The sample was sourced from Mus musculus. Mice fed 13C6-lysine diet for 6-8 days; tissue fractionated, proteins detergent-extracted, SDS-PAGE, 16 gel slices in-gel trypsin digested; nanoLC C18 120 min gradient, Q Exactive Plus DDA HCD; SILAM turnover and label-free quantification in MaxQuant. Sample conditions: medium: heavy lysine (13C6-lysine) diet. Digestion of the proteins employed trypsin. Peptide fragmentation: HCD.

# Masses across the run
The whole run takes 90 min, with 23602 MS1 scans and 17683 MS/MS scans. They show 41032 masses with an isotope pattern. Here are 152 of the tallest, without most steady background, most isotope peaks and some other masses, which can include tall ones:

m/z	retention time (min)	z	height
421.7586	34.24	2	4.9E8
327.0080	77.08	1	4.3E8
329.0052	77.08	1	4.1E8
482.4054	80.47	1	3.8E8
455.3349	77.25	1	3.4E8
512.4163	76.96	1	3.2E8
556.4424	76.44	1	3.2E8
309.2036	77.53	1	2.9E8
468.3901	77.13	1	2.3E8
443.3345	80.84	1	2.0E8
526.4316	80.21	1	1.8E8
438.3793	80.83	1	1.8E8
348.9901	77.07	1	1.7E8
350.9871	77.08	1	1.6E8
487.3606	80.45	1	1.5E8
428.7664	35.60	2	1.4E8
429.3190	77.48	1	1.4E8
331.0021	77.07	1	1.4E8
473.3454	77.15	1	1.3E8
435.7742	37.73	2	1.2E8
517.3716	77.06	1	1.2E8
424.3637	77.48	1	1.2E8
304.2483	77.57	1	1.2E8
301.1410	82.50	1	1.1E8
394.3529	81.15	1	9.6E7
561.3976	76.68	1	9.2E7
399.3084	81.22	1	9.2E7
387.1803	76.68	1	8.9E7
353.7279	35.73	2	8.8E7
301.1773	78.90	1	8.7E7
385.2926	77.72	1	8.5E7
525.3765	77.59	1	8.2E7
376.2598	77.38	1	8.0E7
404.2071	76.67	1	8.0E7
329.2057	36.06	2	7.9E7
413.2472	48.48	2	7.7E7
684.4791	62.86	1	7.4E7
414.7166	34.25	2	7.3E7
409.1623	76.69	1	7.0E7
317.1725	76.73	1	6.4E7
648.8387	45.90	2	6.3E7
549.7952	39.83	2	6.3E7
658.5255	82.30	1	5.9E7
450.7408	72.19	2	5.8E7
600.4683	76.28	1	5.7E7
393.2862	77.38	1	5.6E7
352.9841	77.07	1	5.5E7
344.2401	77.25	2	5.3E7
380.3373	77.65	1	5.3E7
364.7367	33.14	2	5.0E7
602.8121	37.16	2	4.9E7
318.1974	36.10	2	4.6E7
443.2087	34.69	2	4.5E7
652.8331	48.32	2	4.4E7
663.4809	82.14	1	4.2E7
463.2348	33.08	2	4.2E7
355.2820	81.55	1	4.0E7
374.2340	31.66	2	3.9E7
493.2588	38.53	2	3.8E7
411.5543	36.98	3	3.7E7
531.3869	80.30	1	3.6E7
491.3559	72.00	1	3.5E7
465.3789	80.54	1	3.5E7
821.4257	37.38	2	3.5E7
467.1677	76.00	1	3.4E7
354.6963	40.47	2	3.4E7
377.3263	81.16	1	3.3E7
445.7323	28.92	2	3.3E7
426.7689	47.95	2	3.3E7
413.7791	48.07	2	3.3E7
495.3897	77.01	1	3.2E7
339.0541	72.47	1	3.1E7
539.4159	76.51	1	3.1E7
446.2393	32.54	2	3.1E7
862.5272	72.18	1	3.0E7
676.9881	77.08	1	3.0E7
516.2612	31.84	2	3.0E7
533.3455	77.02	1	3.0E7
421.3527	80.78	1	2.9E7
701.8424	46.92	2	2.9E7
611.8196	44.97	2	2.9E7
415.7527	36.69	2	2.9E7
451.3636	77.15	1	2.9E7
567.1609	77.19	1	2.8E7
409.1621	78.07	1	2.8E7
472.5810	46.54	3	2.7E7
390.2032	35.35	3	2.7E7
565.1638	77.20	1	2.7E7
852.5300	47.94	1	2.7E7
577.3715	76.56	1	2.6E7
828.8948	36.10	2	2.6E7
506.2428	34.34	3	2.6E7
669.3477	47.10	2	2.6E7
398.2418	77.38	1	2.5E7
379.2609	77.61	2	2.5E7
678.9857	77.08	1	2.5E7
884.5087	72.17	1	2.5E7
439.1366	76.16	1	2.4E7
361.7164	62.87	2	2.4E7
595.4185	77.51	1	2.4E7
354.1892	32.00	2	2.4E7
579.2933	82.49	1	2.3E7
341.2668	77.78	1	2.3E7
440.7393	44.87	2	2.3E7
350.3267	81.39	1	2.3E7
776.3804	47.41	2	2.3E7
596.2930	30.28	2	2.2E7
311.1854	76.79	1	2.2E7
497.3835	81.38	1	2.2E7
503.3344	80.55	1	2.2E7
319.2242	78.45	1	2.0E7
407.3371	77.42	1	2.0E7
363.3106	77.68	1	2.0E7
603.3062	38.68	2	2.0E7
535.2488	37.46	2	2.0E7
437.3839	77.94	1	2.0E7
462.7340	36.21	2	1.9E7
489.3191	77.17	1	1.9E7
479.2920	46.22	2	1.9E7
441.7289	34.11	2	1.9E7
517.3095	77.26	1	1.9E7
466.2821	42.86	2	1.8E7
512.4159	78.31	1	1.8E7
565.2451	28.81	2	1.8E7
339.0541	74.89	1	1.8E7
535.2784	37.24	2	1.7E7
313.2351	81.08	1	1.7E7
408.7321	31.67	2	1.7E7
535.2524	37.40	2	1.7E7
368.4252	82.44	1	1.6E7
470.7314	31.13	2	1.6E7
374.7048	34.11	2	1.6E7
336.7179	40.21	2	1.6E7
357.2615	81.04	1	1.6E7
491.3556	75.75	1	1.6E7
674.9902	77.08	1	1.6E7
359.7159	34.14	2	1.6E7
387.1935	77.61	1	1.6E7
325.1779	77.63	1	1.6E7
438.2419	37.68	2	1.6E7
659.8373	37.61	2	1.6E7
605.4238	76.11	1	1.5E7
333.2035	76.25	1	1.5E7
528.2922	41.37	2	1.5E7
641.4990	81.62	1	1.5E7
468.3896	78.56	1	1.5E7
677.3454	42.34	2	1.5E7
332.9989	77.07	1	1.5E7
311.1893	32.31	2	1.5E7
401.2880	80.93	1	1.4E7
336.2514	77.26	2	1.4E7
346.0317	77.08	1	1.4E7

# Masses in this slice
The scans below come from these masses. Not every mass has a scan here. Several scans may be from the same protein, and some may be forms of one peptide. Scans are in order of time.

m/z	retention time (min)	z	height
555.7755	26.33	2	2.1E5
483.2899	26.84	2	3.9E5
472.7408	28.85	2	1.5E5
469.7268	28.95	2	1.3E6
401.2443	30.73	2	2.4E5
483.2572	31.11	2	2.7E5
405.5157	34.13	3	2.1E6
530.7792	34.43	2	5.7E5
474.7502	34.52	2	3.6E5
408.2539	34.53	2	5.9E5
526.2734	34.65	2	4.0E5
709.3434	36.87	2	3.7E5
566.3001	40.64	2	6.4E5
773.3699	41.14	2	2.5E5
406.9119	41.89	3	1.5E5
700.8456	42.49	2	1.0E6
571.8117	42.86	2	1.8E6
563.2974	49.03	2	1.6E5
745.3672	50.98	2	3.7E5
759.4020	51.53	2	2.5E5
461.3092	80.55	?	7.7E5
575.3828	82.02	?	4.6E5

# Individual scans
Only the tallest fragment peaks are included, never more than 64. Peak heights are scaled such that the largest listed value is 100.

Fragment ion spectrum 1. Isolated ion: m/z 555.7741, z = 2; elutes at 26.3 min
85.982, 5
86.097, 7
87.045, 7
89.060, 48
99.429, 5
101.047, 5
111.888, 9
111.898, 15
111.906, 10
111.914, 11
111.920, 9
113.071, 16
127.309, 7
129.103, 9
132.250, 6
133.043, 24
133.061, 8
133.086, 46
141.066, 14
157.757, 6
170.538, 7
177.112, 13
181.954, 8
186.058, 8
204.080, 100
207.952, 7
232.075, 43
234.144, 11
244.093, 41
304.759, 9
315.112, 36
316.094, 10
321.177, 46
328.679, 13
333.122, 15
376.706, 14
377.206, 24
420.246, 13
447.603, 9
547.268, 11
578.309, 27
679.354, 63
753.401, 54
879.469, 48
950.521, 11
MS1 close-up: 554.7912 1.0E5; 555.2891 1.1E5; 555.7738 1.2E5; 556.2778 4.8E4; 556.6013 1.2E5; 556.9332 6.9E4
Assignment: C(+57.02)ATVTSAVSSK
Assignment confidence: confident
Protein: BTB/POZ domain-containing protein 8 (Btbd8, D3YUB6)
Peak annotations: [(234.144, "y2"), (321.177, "y3"), (420.246, "y4"), (578.309, "y6"), (679.354, "y7"), (879.469, "y9"), (950.521, "y10"), (232.075, "b2"), (333.122, "b3"), (129.103, "y1-H2O"), (315.112, "b3-H2O"), (133.043, "a1"), (204.080, "a2"), (547.268, "precursor-NH3^2")]

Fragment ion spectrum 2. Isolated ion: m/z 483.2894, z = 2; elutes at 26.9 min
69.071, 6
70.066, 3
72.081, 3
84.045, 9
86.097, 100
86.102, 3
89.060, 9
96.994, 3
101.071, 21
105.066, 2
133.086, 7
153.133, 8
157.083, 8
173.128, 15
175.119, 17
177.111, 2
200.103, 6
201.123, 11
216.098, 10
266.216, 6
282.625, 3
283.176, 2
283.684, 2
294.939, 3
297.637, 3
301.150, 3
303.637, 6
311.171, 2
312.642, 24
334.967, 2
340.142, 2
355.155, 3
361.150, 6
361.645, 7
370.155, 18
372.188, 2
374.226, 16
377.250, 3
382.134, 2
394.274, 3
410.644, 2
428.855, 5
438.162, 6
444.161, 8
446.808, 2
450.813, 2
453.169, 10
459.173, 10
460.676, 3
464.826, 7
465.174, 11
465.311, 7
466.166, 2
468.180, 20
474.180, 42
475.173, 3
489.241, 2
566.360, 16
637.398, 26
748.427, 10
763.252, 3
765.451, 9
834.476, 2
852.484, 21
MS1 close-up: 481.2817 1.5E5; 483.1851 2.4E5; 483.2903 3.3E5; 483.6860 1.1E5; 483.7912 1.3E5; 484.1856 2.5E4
Assignment: ISQATAQIK(+6.02)
Assignment confidence: confident
Protein: Syntaxin-12 (Stx12, Q9ER00)
Peak annotations: [(153.133, "y1"), (266.216, "y2"), (394.274, "y3"), (465.311, "y4"), (566.360, "y5"), (283.684, "y5^2"), (637.398, "y6"), (765.451, "y7"), (852.484, "y8"), (201.123, "b2"), (377.250, "y3-NH3"), (748.427, "y7-NH3"), (374.226, "y7-H2O^2"), (834.476, "y8-H2O"), (311.171, "b3-H2O"), (173.128, "a2"), (200.103, "internal QA"), (216.098, "internal SQ"), (301.150, "internal QAT"), (372.188, "internal QATA"), (84.045, "imm Q-NH3"), (86.097, "imm L/I"), (101.071, "imm Q")]

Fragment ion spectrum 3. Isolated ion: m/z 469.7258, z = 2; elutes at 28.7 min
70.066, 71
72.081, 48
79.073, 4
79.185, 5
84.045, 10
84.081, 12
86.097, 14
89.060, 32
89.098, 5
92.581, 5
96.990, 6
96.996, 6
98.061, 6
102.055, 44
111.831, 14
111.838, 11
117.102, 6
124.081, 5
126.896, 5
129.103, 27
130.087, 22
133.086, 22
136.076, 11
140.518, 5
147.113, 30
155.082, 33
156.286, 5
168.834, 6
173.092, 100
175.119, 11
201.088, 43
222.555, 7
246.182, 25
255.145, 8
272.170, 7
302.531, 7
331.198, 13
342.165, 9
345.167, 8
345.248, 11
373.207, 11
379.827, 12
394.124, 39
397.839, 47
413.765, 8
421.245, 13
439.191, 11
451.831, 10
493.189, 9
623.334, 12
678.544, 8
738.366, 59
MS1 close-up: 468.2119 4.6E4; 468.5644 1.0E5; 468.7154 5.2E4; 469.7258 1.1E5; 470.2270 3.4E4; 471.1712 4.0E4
Assignment: AEDYDVVK
Assignment confidence: confident
Protein: Rho-associated protein kinase 2 (Rock2, P70336)
Peak annotations: [(147.113, "y1"), (246.182, "y2"), (345.248, "y3"), (623.334, "y5"), (738.366, "y6"), (201.088, "b2"), (129.103, "y1-H2O"), (130.087, "y1-NH3"), (173.092, "a2"), (394.124, "internal DYD"), (493.189, "internal DYDV"), (72.081, "imm V"), (84.045, "imm E-H2O"), (84.081, "imm K-NH3"), (102.055, "imm E"), (136.076, "imm Y")]

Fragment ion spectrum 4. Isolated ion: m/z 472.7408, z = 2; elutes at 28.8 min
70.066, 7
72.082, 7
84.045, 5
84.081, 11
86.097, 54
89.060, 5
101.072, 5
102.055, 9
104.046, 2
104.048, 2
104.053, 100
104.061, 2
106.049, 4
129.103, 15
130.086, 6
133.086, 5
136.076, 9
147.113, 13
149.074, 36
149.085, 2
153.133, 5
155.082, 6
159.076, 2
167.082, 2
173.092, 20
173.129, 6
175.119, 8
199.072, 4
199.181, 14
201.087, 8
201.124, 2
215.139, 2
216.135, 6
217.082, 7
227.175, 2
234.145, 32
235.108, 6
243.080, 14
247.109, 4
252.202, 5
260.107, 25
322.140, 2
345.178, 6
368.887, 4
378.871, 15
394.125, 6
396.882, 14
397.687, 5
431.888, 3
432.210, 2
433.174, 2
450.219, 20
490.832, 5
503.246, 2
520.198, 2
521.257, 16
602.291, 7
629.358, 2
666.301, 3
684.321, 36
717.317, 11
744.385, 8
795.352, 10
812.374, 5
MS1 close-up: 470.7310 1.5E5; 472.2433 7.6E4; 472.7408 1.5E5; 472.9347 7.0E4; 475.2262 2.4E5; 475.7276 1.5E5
Assignment: AEDYDVVK(+6.02)
Assignment confidence: doubtful
Protein: Rho-associated protein kinase 2 (Rock2, P70336), if the peptide is right
Peak annotations: [(153.133, "y1"), (252.202, "y2"), (629.358, "y5"), (744.385, "y6"), (201.087, "b2"), (173.092, "a2"), (72.082, "imm V"), (84.045, "imm E-H2O"), (102.055, "imm E"), (136.076, "imm Y")]

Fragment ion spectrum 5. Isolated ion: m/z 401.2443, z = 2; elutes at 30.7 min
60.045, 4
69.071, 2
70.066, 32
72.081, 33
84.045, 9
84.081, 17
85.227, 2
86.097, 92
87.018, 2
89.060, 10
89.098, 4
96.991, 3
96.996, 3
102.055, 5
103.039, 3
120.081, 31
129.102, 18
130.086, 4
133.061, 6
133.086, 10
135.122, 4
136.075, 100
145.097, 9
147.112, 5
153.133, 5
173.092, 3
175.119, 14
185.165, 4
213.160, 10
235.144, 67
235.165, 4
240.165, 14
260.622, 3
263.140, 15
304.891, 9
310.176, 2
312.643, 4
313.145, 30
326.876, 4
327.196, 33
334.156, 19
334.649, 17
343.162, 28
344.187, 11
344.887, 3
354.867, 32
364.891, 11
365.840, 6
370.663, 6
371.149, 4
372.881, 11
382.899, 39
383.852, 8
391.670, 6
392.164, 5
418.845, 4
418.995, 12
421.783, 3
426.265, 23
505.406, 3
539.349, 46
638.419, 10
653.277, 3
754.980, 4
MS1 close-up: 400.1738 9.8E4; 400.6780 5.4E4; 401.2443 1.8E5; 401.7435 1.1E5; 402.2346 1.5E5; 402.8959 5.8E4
Assignment: YVIVSSK(+6.02)
Assignment confidence: confident
Protein: Rho-associated protein kinase 2 (Rock2, P70336)
Peak annotations: [(153.133, "y1"), (240.165, "y2"), (327.196, "y3"), (426.265, "y4"), (539.349, "y5"), (638.419, "y6"), (263.140, "b2"), (135.122, "y1-H2O"), (235.144, "a2"), (185.165, "internal VI-CO"), (213.160, "internal VI"), (60.045, "imm S"), (72.081, "imm V"), (86.097, "imm L/I"), (136.075, "imm Y")]

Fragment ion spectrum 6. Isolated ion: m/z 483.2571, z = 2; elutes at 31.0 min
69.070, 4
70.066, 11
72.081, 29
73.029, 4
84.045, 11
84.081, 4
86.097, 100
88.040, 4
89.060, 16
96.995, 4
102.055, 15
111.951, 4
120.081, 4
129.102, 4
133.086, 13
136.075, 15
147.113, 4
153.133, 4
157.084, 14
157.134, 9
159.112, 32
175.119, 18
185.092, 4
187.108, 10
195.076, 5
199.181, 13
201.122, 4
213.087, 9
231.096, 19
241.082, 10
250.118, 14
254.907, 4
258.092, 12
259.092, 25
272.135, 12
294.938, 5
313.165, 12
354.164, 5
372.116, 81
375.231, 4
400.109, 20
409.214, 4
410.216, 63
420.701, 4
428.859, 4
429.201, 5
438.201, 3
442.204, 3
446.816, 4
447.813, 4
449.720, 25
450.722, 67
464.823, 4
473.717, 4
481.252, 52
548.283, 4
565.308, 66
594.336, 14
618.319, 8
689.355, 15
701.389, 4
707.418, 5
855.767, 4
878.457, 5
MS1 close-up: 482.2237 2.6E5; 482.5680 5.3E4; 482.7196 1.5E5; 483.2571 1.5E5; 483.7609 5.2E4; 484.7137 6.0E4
Assignment: EEIIAPC(+57.02)K(+6.02)
Assignment confidence: confident
Protein: Rho-associated protein kinase 2 (Rock2, P70336)
Peak annotations: [(153.133, "y1"), (313.165, "y2"), (410.216, "y3"), (481.252, "y4"), (594.336, "y5"), (707.418, "y6"), (259.092, "b2"), (241.082, "b2-H2O"), (354.164, "b3-H2O"), (102.055, "a1"), (231.096, "a2"), (70.066, "imm P"), (84.045, "imm E-H2O"), (86.097, "imm L/I")]

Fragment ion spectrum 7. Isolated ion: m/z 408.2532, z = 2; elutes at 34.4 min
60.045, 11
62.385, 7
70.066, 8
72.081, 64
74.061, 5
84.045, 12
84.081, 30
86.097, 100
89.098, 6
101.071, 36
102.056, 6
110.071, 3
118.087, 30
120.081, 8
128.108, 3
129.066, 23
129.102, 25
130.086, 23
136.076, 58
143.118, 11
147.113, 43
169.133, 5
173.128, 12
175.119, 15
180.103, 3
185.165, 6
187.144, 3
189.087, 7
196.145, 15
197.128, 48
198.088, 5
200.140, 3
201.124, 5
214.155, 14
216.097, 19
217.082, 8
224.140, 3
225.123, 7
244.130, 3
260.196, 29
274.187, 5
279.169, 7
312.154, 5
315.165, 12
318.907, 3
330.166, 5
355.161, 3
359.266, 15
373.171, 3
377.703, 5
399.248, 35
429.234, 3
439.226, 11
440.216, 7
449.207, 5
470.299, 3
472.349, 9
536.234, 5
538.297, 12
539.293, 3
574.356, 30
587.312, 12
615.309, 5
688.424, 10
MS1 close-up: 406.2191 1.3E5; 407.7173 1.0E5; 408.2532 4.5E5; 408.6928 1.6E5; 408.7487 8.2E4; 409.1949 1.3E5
Assignment: QISQVLK
Assignment confidence: fairly confident
Protein: Rho GTPase-activating protein 35 (Arhgap35, Q91YM2)
Peak annotations: [(147.113, "y1"), (260.196, "y2"), (359.266, "y3"), (574.356, "y5"), (129.102, "y1-H2O"), (130.086, "y1-NH3"), (470.299, "y4-NH3"), (279.169, "y5-NH3^2"), (224.140, "b2-H2O"), (225.123, "b2-NH3"), (312.154, "b3-NH3"), (439.226, "b4-H2O"), (440.216, "b4-NH3"), (538.297, "b5-H2O"), (539.293, "b5-NH3"), (101.071, "a1"), (214.155, "a2"), (399.248, "precursor-H2O^2"), (173.128, "internal IS-CO"), (198.088, "internal SQ-H2O"), (201.124, "internal IS"), (216.097, "internal SQ"), (315.165, "internal SQV"), (60.045, "imm S"), (72.081, "imm V"), (84.045, "imm Q-NH3"), (84.081, "imm K-NH3"), (86.097, "imm L/I")]

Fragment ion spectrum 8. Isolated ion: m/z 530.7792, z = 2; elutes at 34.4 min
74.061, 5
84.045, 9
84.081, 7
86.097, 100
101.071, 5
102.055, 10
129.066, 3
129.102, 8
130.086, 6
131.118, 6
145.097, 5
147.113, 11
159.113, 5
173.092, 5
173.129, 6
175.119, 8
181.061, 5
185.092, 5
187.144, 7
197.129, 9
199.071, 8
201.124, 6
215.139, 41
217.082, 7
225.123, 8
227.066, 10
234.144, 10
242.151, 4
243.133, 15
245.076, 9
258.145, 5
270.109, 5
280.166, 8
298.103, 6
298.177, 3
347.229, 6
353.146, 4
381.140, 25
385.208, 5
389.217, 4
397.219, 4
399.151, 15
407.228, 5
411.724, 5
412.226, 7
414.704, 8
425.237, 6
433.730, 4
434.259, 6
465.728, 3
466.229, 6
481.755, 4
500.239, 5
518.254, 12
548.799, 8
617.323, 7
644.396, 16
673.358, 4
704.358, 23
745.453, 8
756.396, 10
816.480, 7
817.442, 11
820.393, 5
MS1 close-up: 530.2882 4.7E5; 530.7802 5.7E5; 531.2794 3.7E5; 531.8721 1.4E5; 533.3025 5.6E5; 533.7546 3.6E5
Assignment: EDATLPSLSK
Assignment confidence: confident
Protein: Rho GTPase-activating protein 35 (Arhgap35, Q91YM2)
Peak annotations: [(147.113, "y1"), (234.144, "y2"), (347.229, "y3"), (434.259, "y4"), (644.396, "y6"), (745.453, "y7"), (816.480, "y8"), (245.076, "b2"), (129.102, "y1-H2O"), (130.086, "y1-NH3"), (227.066, "b2-H2O"), (298.103, "b3-H2O"), (399.151, "b4-H2O"), (102.055, "a1"), (217.082, "a2"), (280.166, "internal LPS-H2O"), (298.177, "internal LPS"), (385.208, "internal PSLS"), (74.061, "imm T"), (84.045, "imm E-H2O"), (84.081, "imm K-NH3"), (86.097, "imm L/I")]

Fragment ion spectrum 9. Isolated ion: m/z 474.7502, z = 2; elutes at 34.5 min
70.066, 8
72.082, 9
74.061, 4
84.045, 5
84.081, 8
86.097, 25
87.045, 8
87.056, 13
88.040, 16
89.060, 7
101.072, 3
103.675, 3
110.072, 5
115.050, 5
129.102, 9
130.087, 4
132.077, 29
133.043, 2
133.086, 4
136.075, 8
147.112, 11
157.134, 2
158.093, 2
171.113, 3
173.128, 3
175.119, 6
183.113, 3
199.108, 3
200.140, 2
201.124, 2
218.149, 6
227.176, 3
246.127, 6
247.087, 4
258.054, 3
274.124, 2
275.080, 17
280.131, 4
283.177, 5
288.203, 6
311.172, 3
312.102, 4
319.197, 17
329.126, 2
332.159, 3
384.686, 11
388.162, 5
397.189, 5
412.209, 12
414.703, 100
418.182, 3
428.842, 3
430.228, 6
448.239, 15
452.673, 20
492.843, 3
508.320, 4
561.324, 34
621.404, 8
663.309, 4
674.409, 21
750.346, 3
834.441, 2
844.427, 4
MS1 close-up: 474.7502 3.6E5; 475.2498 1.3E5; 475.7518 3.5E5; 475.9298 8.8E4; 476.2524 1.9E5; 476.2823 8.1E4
Assignment: NC(+57.02)LLETAK
Assignment confidence: fairly confident
Protein: Rho-associated protein kinase 2 (Rock2, P70336)
Peak annotations: [(147.112, "y1"), (218.149, "y2"), (319.197, "y3"), (448.239, "y4"), (561.324, "y5"), (674.409, "y6"), (834.441, "y7"), (275.080, "b2"), (388.162, "b3"), (129.102, "y1-H2O"), (130.087, "y1-NH3"), (200.140, "y2-H2O"), (201.124, "y2-NH3"), (430.228, "y4-H2O"), (258.054, "b2-NH3"), (87.056, "a1"), (247.087, "a2"), (74.061, "imm T"), (84.045, "imm E-H2O"), (84.081, "imm K-NH3"), (86.097, "imm L/I"), (133.043, "imm C(cam)")]

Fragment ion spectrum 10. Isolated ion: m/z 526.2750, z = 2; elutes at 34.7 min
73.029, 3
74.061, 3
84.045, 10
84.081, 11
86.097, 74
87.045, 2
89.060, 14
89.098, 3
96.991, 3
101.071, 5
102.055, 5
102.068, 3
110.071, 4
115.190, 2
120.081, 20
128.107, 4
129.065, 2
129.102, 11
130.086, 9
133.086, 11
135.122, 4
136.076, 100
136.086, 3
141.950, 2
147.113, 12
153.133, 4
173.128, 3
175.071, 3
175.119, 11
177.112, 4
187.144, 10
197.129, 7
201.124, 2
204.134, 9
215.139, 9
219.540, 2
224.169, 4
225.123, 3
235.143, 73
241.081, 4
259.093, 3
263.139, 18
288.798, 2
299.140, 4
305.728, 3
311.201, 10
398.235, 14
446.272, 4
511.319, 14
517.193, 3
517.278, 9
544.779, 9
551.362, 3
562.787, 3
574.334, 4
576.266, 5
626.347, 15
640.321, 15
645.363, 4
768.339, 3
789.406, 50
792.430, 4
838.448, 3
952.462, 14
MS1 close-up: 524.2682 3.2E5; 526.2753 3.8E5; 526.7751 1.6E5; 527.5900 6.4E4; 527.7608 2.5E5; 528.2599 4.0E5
Assignment: VYYDISSAK(+6.02)
Assignment confidence: confident
Protein: Rho-associated protein kinase 2 (Rock2, P70336)
Peak annotations: [(153.133, "y1"), (224.169, "y2"), (311.201, "y3"), (398.235, "y4"), (511.319, "y5"), (626.347, "y6"), (789.406, "y7"), (952.462, "y8"), (263.139, "b2"), (135.122, "y1-H2O"), (235.143, "a2"), (173.128, "internal IS-CO"), (175.071, "internal SS"), (201.124, "internal IS"), (86.097, "imm L/I"), (136.076, "imm Y")]

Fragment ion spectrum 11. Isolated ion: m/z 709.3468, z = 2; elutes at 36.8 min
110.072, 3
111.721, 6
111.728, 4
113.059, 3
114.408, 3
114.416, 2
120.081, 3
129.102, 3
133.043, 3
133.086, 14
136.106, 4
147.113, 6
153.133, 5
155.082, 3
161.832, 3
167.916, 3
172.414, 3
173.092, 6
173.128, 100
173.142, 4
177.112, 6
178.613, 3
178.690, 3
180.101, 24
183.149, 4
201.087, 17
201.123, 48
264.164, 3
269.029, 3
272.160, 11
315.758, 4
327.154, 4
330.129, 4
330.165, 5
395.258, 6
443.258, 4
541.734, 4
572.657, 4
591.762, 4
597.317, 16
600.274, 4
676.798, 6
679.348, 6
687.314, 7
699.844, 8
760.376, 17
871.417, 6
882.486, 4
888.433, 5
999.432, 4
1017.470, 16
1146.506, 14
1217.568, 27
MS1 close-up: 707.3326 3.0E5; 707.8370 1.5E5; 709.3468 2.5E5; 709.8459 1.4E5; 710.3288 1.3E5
Assignment: SIAEEQYSDLEK(+6.02)
Assignment confidence: confident
Protein: Rho-associated protein kinase 2 (Rock2, P70336)
Peak annotations: [(153.133, "y1"), (395.258, "y3"), (597.317, "y5"), (760.376, "y6"), (888.433, "y7"), (1017.470, "y8"), (1146.506, "y9"), (1217.568, "y10"), (201.123, "b2"), (272.160, "b3"), (136.106, "y1-NH3"), (264.164, "y2-H2O"), (871.417, "y7-NH3"), (600.274, "y10-H2O^2"), (173.128, "a2"), (173.092, "internal AE-CO"), (201.087, "internal AE"), (330.129, "internal AEE")]

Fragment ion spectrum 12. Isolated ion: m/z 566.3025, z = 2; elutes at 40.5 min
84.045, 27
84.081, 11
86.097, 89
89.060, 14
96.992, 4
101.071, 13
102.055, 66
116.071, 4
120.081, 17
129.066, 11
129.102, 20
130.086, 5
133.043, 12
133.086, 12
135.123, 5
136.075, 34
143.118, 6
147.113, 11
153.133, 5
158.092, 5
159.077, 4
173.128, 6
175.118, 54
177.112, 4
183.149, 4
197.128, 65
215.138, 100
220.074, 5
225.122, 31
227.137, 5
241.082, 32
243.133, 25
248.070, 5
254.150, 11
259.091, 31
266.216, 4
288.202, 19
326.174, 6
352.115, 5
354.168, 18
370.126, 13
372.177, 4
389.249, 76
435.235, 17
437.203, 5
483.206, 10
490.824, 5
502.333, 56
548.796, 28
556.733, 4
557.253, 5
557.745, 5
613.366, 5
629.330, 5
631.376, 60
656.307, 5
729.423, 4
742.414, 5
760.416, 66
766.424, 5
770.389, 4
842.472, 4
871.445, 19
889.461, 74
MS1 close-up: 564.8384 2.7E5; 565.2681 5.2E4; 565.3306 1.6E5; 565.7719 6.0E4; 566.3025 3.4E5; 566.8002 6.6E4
Assignment: ELEEEITLR
Assignment confidence: confident
Protein: Rho-associated protein kinase 2 (Rock2, P70336)
Peak annotations: [(175.118, "y1"), (288.202, "y2"), (389.249, "y3"), (502.333, "y4"), (631.376, "y5"), (760.416, "y6"), (889.461, "y7"), (243.133, "b2"), (372.177, "b3"), (158.092, "y1-NH3"), (613.366, "y5-H2O"), (742.414, "y6-H2O"), (871.445, "y7-H2O"), (225.122, "b2-H2O"), (354.168, "b3-H2O"), (483.206, "b4-H2O"), (102.055, "a1"), (215.138, "a2"), (241.082, "internal EE-H2O"), (259.091, "internal EE"), (84.045, "imm E-H2O"), (86.097, "imm L/I")]

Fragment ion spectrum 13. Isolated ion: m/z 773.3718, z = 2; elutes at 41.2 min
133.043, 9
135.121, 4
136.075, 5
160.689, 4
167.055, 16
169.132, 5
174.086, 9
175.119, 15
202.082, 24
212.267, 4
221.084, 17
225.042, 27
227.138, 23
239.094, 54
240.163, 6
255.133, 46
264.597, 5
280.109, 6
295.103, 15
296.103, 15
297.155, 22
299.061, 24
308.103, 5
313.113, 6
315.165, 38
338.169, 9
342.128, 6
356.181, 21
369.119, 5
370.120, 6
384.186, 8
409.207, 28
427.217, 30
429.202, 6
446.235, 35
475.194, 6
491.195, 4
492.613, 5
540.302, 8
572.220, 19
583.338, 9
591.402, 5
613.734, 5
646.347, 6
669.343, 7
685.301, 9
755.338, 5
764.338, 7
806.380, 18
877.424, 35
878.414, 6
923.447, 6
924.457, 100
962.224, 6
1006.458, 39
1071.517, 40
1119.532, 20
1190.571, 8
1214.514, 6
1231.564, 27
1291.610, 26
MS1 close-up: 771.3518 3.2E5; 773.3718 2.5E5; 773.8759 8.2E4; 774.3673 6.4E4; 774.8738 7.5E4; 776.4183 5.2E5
Assignment: NSLC(+57.02)FPEDTEISK(+6.02)
Assignment confidence: fairly confident
Protein: Rho-associated protein kinase 2 (Rock2, P70336)
Peak annotations: [(240.163, "y2"), (583.338, "y5"), (924.457, "y8"), (1071.517, "y9"), (1231.564, "y10"), (202.082, "b2"), (315.165, "b3"), (475.194, "b4"), (135.121, "y1-H2O"), (1214.514, "y10-NH3"), (297.155, "b3-H2O"), (174.086, "a2"), (342.128, "internal PED"), (572.220, "internal PEDTE"), (685.301, "internal PEDTEI"), (133.043, "imm C(cam)")]

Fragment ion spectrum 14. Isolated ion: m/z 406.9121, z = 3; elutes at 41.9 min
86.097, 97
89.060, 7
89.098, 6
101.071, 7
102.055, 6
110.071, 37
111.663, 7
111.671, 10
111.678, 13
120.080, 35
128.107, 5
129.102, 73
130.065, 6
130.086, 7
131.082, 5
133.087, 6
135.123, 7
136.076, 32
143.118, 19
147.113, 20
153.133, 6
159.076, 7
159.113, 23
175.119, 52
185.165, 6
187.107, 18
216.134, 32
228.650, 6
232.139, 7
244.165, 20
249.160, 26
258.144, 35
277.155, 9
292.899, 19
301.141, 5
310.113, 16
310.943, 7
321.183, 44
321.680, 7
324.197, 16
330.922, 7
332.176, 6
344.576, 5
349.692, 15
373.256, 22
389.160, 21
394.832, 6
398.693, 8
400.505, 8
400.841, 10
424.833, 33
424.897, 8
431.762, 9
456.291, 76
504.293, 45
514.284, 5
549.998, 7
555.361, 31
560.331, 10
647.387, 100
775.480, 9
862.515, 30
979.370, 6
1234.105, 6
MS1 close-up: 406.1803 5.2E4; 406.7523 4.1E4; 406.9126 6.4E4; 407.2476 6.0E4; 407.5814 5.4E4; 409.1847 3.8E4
Assignment: VSAVSKPVLYR
Assignment confidence: confident
Protein: Rho GTPase-activating protein 35 (Arhgap35, Q91YM2)
Peak annotations: [(175.119, "y1"), (647.387, "y5"), (324.197, "y5^2"), (775.480, "y6"), (862.515, "y7"), (431.762, "y7^2"), (560.331, "y10^2"), (187.107, "b2"), (258.144, "b3"), (159.113, "a2"), (86.097, "imm L/I"), (136.076, "imm Y")]

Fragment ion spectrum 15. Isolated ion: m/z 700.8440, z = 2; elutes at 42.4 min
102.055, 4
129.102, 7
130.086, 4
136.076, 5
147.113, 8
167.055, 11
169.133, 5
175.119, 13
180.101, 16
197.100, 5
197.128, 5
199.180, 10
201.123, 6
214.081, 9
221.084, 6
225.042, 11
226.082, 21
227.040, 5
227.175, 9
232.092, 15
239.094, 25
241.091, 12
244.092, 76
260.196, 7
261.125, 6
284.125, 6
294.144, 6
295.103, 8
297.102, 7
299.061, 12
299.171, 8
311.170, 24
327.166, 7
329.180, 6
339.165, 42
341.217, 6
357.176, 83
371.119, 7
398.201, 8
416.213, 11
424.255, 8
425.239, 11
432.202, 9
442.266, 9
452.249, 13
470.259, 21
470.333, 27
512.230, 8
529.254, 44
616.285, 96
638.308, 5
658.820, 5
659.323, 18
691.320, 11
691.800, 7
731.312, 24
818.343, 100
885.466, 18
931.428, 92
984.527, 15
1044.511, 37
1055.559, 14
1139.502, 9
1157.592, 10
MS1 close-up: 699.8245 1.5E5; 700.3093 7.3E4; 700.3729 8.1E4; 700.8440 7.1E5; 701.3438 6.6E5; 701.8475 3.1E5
Assignment: ENLLLSDSPPC(+57.02)R
Assignment confidence: confident
Protein: Rho-associated protein kinase 2 (Rock2, P70336)
Peak annotations: [(175.119, "y1"), (432.202, "y3"), (529.254, "y4"), (616.285, "y5"), (731.312, "y6"), (818.343, "y7"), (931.428, "y8"), (1044.511, "y9"), (1157.592, "y10"), (244.092, "b2"), (357.176, "b3"), (470.259, "b4"), (512.230, "y4-NH3"), (226.082, "b2-H2O"), (339.165, "b3-H2O"), (452.249, "b4-H2O"), (102.055, "a1"), (329.180, "a3"), (442.266, "a4"), (199.180, "internal LL-CO"), (201.123, "internal LS"), (227.175, "internal LL"), (341.217, "internal NLL")]
Apparently also in the isolation window: SGSLAVDNADPILK, 2+, precursor 700.38. Ions: y1 147.113, b3 232.092, y2 260.196, b5 416.213, y4 470.333, y8 885.466, y9 984.527

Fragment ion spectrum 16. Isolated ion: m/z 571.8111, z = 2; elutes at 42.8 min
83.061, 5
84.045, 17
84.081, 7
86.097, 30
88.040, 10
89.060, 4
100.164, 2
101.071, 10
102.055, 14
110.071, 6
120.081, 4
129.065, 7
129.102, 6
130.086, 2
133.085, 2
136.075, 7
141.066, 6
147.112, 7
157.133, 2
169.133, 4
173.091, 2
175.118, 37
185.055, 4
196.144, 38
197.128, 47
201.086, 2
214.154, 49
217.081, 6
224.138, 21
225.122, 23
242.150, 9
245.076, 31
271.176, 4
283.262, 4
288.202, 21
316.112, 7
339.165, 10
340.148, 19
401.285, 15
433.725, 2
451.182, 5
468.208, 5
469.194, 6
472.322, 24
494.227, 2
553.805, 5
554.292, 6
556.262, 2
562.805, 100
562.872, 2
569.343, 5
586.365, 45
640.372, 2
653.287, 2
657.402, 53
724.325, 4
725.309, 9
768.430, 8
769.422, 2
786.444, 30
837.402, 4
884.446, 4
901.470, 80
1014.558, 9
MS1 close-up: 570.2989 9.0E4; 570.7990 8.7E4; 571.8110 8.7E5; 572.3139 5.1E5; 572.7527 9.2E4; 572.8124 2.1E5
Assignment: QLDEANALLR
Assignment confidence: confident
Protein: Rho-associated protein kinase 2 (Rock2, P70336)
Peak annotations: [(175.118, "y1"), (288.202, "y2"), (401.285, "y3"), (472.322, "y4"), (586.365, "y5"), (657.402, "y6"), (786.444, "y7"), (901.470, "y8"), (1014.558, "y9"), (242.150, "b2"), (271.176, "y2-NH3"), (569.343, "y5-NH3"), (640.372, "y6-NH3"), (768.430, "y7-H2O"), (769.422, "y7-NH3"), (884.446, "y8-NH3"), (224.138, "b2-H2O"), (225.122, "b2-NH3"), (339.165, "b3-H2O"), (340.148, "b3-NH3"), (468.208, "b4-H2O"), (469.194, "b4-NH3"), (653.287, "b6-H2O"), (724.325, "b7-H2O"), (725.309, "b7-NH3"), (837.402, "b8-H2O"), (101.071, "a1"), (214.154, "a2"), (562.805, "precursor-H2O^2"), (173.091, "internal EA-CO"), (201.086, "internal EA"), (217.081, "internal DE-CO"), (245.076, "internal DE"), (316.112, "internal DEA"), (84.045, "imm E-H2O"), (86.097, "imm L/I"), (88.040, "imm D"), (102.055, "imm E")]

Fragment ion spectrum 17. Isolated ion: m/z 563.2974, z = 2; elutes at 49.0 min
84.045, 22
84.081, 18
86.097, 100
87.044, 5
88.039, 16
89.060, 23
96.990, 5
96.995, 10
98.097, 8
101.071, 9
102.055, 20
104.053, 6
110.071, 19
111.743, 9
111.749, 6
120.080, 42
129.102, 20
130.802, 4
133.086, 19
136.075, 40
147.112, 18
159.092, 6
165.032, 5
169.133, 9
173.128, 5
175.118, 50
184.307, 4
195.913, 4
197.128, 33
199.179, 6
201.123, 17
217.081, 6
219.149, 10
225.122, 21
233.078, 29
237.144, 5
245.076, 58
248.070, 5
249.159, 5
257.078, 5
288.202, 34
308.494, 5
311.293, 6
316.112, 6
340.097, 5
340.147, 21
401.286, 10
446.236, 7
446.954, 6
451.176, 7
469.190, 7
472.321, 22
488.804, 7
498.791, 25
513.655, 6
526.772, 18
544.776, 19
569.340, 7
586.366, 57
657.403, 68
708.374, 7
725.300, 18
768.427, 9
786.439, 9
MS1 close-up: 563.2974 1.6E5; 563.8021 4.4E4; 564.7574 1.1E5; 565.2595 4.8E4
Compared with scan 16, the neutral mass is about 17.03 Da lighter. Recurring here: scan 16's y1, y2, y3, y4, y5, y6 and y7. Moved by the same mass: that scan's b2 to 225.122.
Assignment: (-17.03)-QLDEANALLR
Assignment confidence: confident
Protein: Rho-associated protein kinase 2 (Rock2, P70336)
Peak annotations: [(175.118, "y1"), (288.202, "y2"), (401.286, "y3"), (472.321, "y4"), (586.366, "y5"), (657.403, "y6"), (786.439, "y7"), (225.122, "b2"), (340.147, "b3"), (469.190, "b4"), (725.300, "b7"), (569.340, "y5-NH3"), (768.427, "y7-H2O"), (451.176, "b4-H2O"), (84.045, "a1"), (197.128, "a2"), (217.081, "internal DE-CO"), (245.076, "internal DE"), (316.112, "internal DEA"), (86.097, "imm L/I"), (88.039, "imm D"), (101.071, "imm Q"), (102.055, "imm E")]

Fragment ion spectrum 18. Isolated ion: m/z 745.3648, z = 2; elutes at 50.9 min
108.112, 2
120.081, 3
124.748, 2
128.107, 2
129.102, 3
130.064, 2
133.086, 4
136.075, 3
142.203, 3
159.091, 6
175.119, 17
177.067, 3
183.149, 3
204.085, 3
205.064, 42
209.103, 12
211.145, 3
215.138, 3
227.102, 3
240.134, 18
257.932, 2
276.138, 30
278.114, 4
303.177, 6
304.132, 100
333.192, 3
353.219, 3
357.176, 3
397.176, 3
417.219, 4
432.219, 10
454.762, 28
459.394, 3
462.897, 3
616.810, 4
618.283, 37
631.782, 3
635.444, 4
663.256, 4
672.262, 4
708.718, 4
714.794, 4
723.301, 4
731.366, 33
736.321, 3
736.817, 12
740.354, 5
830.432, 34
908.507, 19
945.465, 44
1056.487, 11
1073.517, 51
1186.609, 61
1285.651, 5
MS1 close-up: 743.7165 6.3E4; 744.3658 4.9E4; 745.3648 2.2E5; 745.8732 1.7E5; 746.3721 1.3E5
Assignment: M(+15.99)GVIQDVLGEEQR
Assignment confidence: confident
Protein: Rho GTPase-activating protein 35 (Arhgap35, Q91YM2)
Peak annotations: [(175.119, "y1"), (303.177, "y2"), (432.219, "y3"), (618.283, "y5"), (731.366, "y6"), (830.432, "y7"), (945.465, "y8"), (1073.517, "y9"), (1186.609, "y10"), (205.064, "b2"), (304.132, "b3"), (417.219, "b4"), (1056.487, "y9-NH3"), (240.134, "b3-CH4SO"), (353.219, "b4-CH4SO"), (177.067, "a2"), (276.138, "a3"), (357.176, "internal IQD")]

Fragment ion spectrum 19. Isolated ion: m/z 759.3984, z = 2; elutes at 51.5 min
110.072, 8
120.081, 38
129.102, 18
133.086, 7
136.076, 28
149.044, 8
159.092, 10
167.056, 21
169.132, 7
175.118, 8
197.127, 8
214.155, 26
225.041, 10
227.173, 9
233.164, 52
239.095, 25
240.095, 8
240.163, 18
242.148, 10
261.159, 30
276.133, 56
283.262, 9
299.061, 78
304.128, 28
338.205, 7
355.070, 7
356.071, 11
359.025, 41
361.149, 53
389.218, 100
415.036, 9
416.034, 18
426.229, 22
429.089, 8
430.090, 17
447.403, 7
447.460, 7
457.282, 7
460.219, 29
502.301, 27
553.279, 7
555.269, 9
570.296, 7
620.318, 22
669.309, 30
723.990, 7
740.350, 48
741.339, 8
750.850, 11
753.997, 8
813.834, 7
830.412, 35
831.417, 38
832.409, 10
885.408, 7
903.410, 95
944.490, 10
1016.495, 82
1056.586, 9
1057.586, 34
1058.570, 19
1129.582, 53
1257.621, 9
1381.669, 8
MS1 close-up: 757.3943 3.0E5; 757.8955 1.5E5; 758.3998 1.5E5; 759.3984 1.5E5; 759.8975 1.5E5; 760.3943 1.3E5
Assignment: IFQILYANEGESK(+6.02)
Assignment confidence: confident
Protein: Rho-associated protein kinase 2 (Rock2, P70336)
Peak annotations: [(240.163, "y2"), (426.229, "y4"), (555.269, "y5"), (669.309, "y6"), (740.350, "y7"), (903.410, "y8"), (1016.495, "y9"), (1129.582, "y10"), (1257.621, "y11"), (261.159, "b2"), (389.218, "b3"), (502.301, "b4"), (885.408, "y8-H2O"), (620.318, "y11-H2O^2"), (233.164, "a2"), (214.155, "internal QI-CO"), (227.173, "internal IL"), (242.148, "internal QI"), (276.133, "internal FQ"), (120.081, "imm F"), (136.076, "imm Y")]

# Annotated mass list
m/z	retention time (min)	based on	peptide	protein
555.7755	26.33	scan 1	C(+57.02)ATVTSAVSSK	Btbd8
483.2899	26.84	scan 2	ISQATAQIK(+6.02)	Stx12
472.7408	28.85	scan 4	AEDYDVVK(+6.02) (only a guess)	Rock2, if the peptide is right
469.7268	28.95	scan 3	AEDYDVVK	Rock2
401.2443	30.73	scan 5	YVIVSSK(+6.02)	Rock2
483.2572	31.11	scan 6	EEIIAPC(+57.02)K(+6.02)	Rock2
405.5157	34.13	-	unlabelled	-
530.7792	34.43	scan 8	EDATLPSLSK	Arhgap35
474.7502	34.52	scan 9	NC(+57.02)LLETAK	Rock2
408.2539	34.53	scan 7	QISQVLK	Arhgap35
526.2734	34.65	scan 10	VYYDISSAK(+6.02)	Rock2
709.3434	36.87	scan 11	SIAEEQYSDLEK(+6.02)	Rock2
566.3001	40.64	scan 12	ELEEEITLR	Rock2
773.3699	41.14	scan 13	NSLC(+57.02)FPEDTEISK(+6.02)	Rock2
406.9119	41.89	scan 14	VSAVSKPVLYR	Arhgap35
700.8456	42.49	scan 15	ENLLLSDSPPC(+57.02)R	Rock2
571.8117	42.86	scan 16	QLDEANALLR	Rock2
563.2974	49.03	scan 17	(-17.03)-QLDEANALLR	Rock2
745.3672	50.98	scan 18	M(+15.99)GVIQDVLGEEQR	Arhgap35
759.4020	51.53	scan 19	IFQILYANEGESK(+6.02)	Rock2
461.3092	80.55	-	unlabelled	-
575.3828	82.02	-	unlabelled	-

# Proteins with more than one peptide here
- Scans 3, 5, 6, 9, 10, 11, 12, 13, 15, 16, 17 and 19: 11 peptides of Rho-associated protein kinase 2 (Rock2, P70336). These scans cover residues 89-96, 311-323, 418-429, 483-491, 563-572, 606-613, 930-941, 1174-1180, 1227-1239 and 1309-1325 of its 1388 residues. Scan 4 may belong here too.
- Scans 7, 8, 14 and 18: 4 peptides of Rho GTPase-activating protein 35 (Arhgap35, Q91YM2). These scans cover residues 517-529, 750-756, 999-1008 and 1149-1159 of its 1499 residues.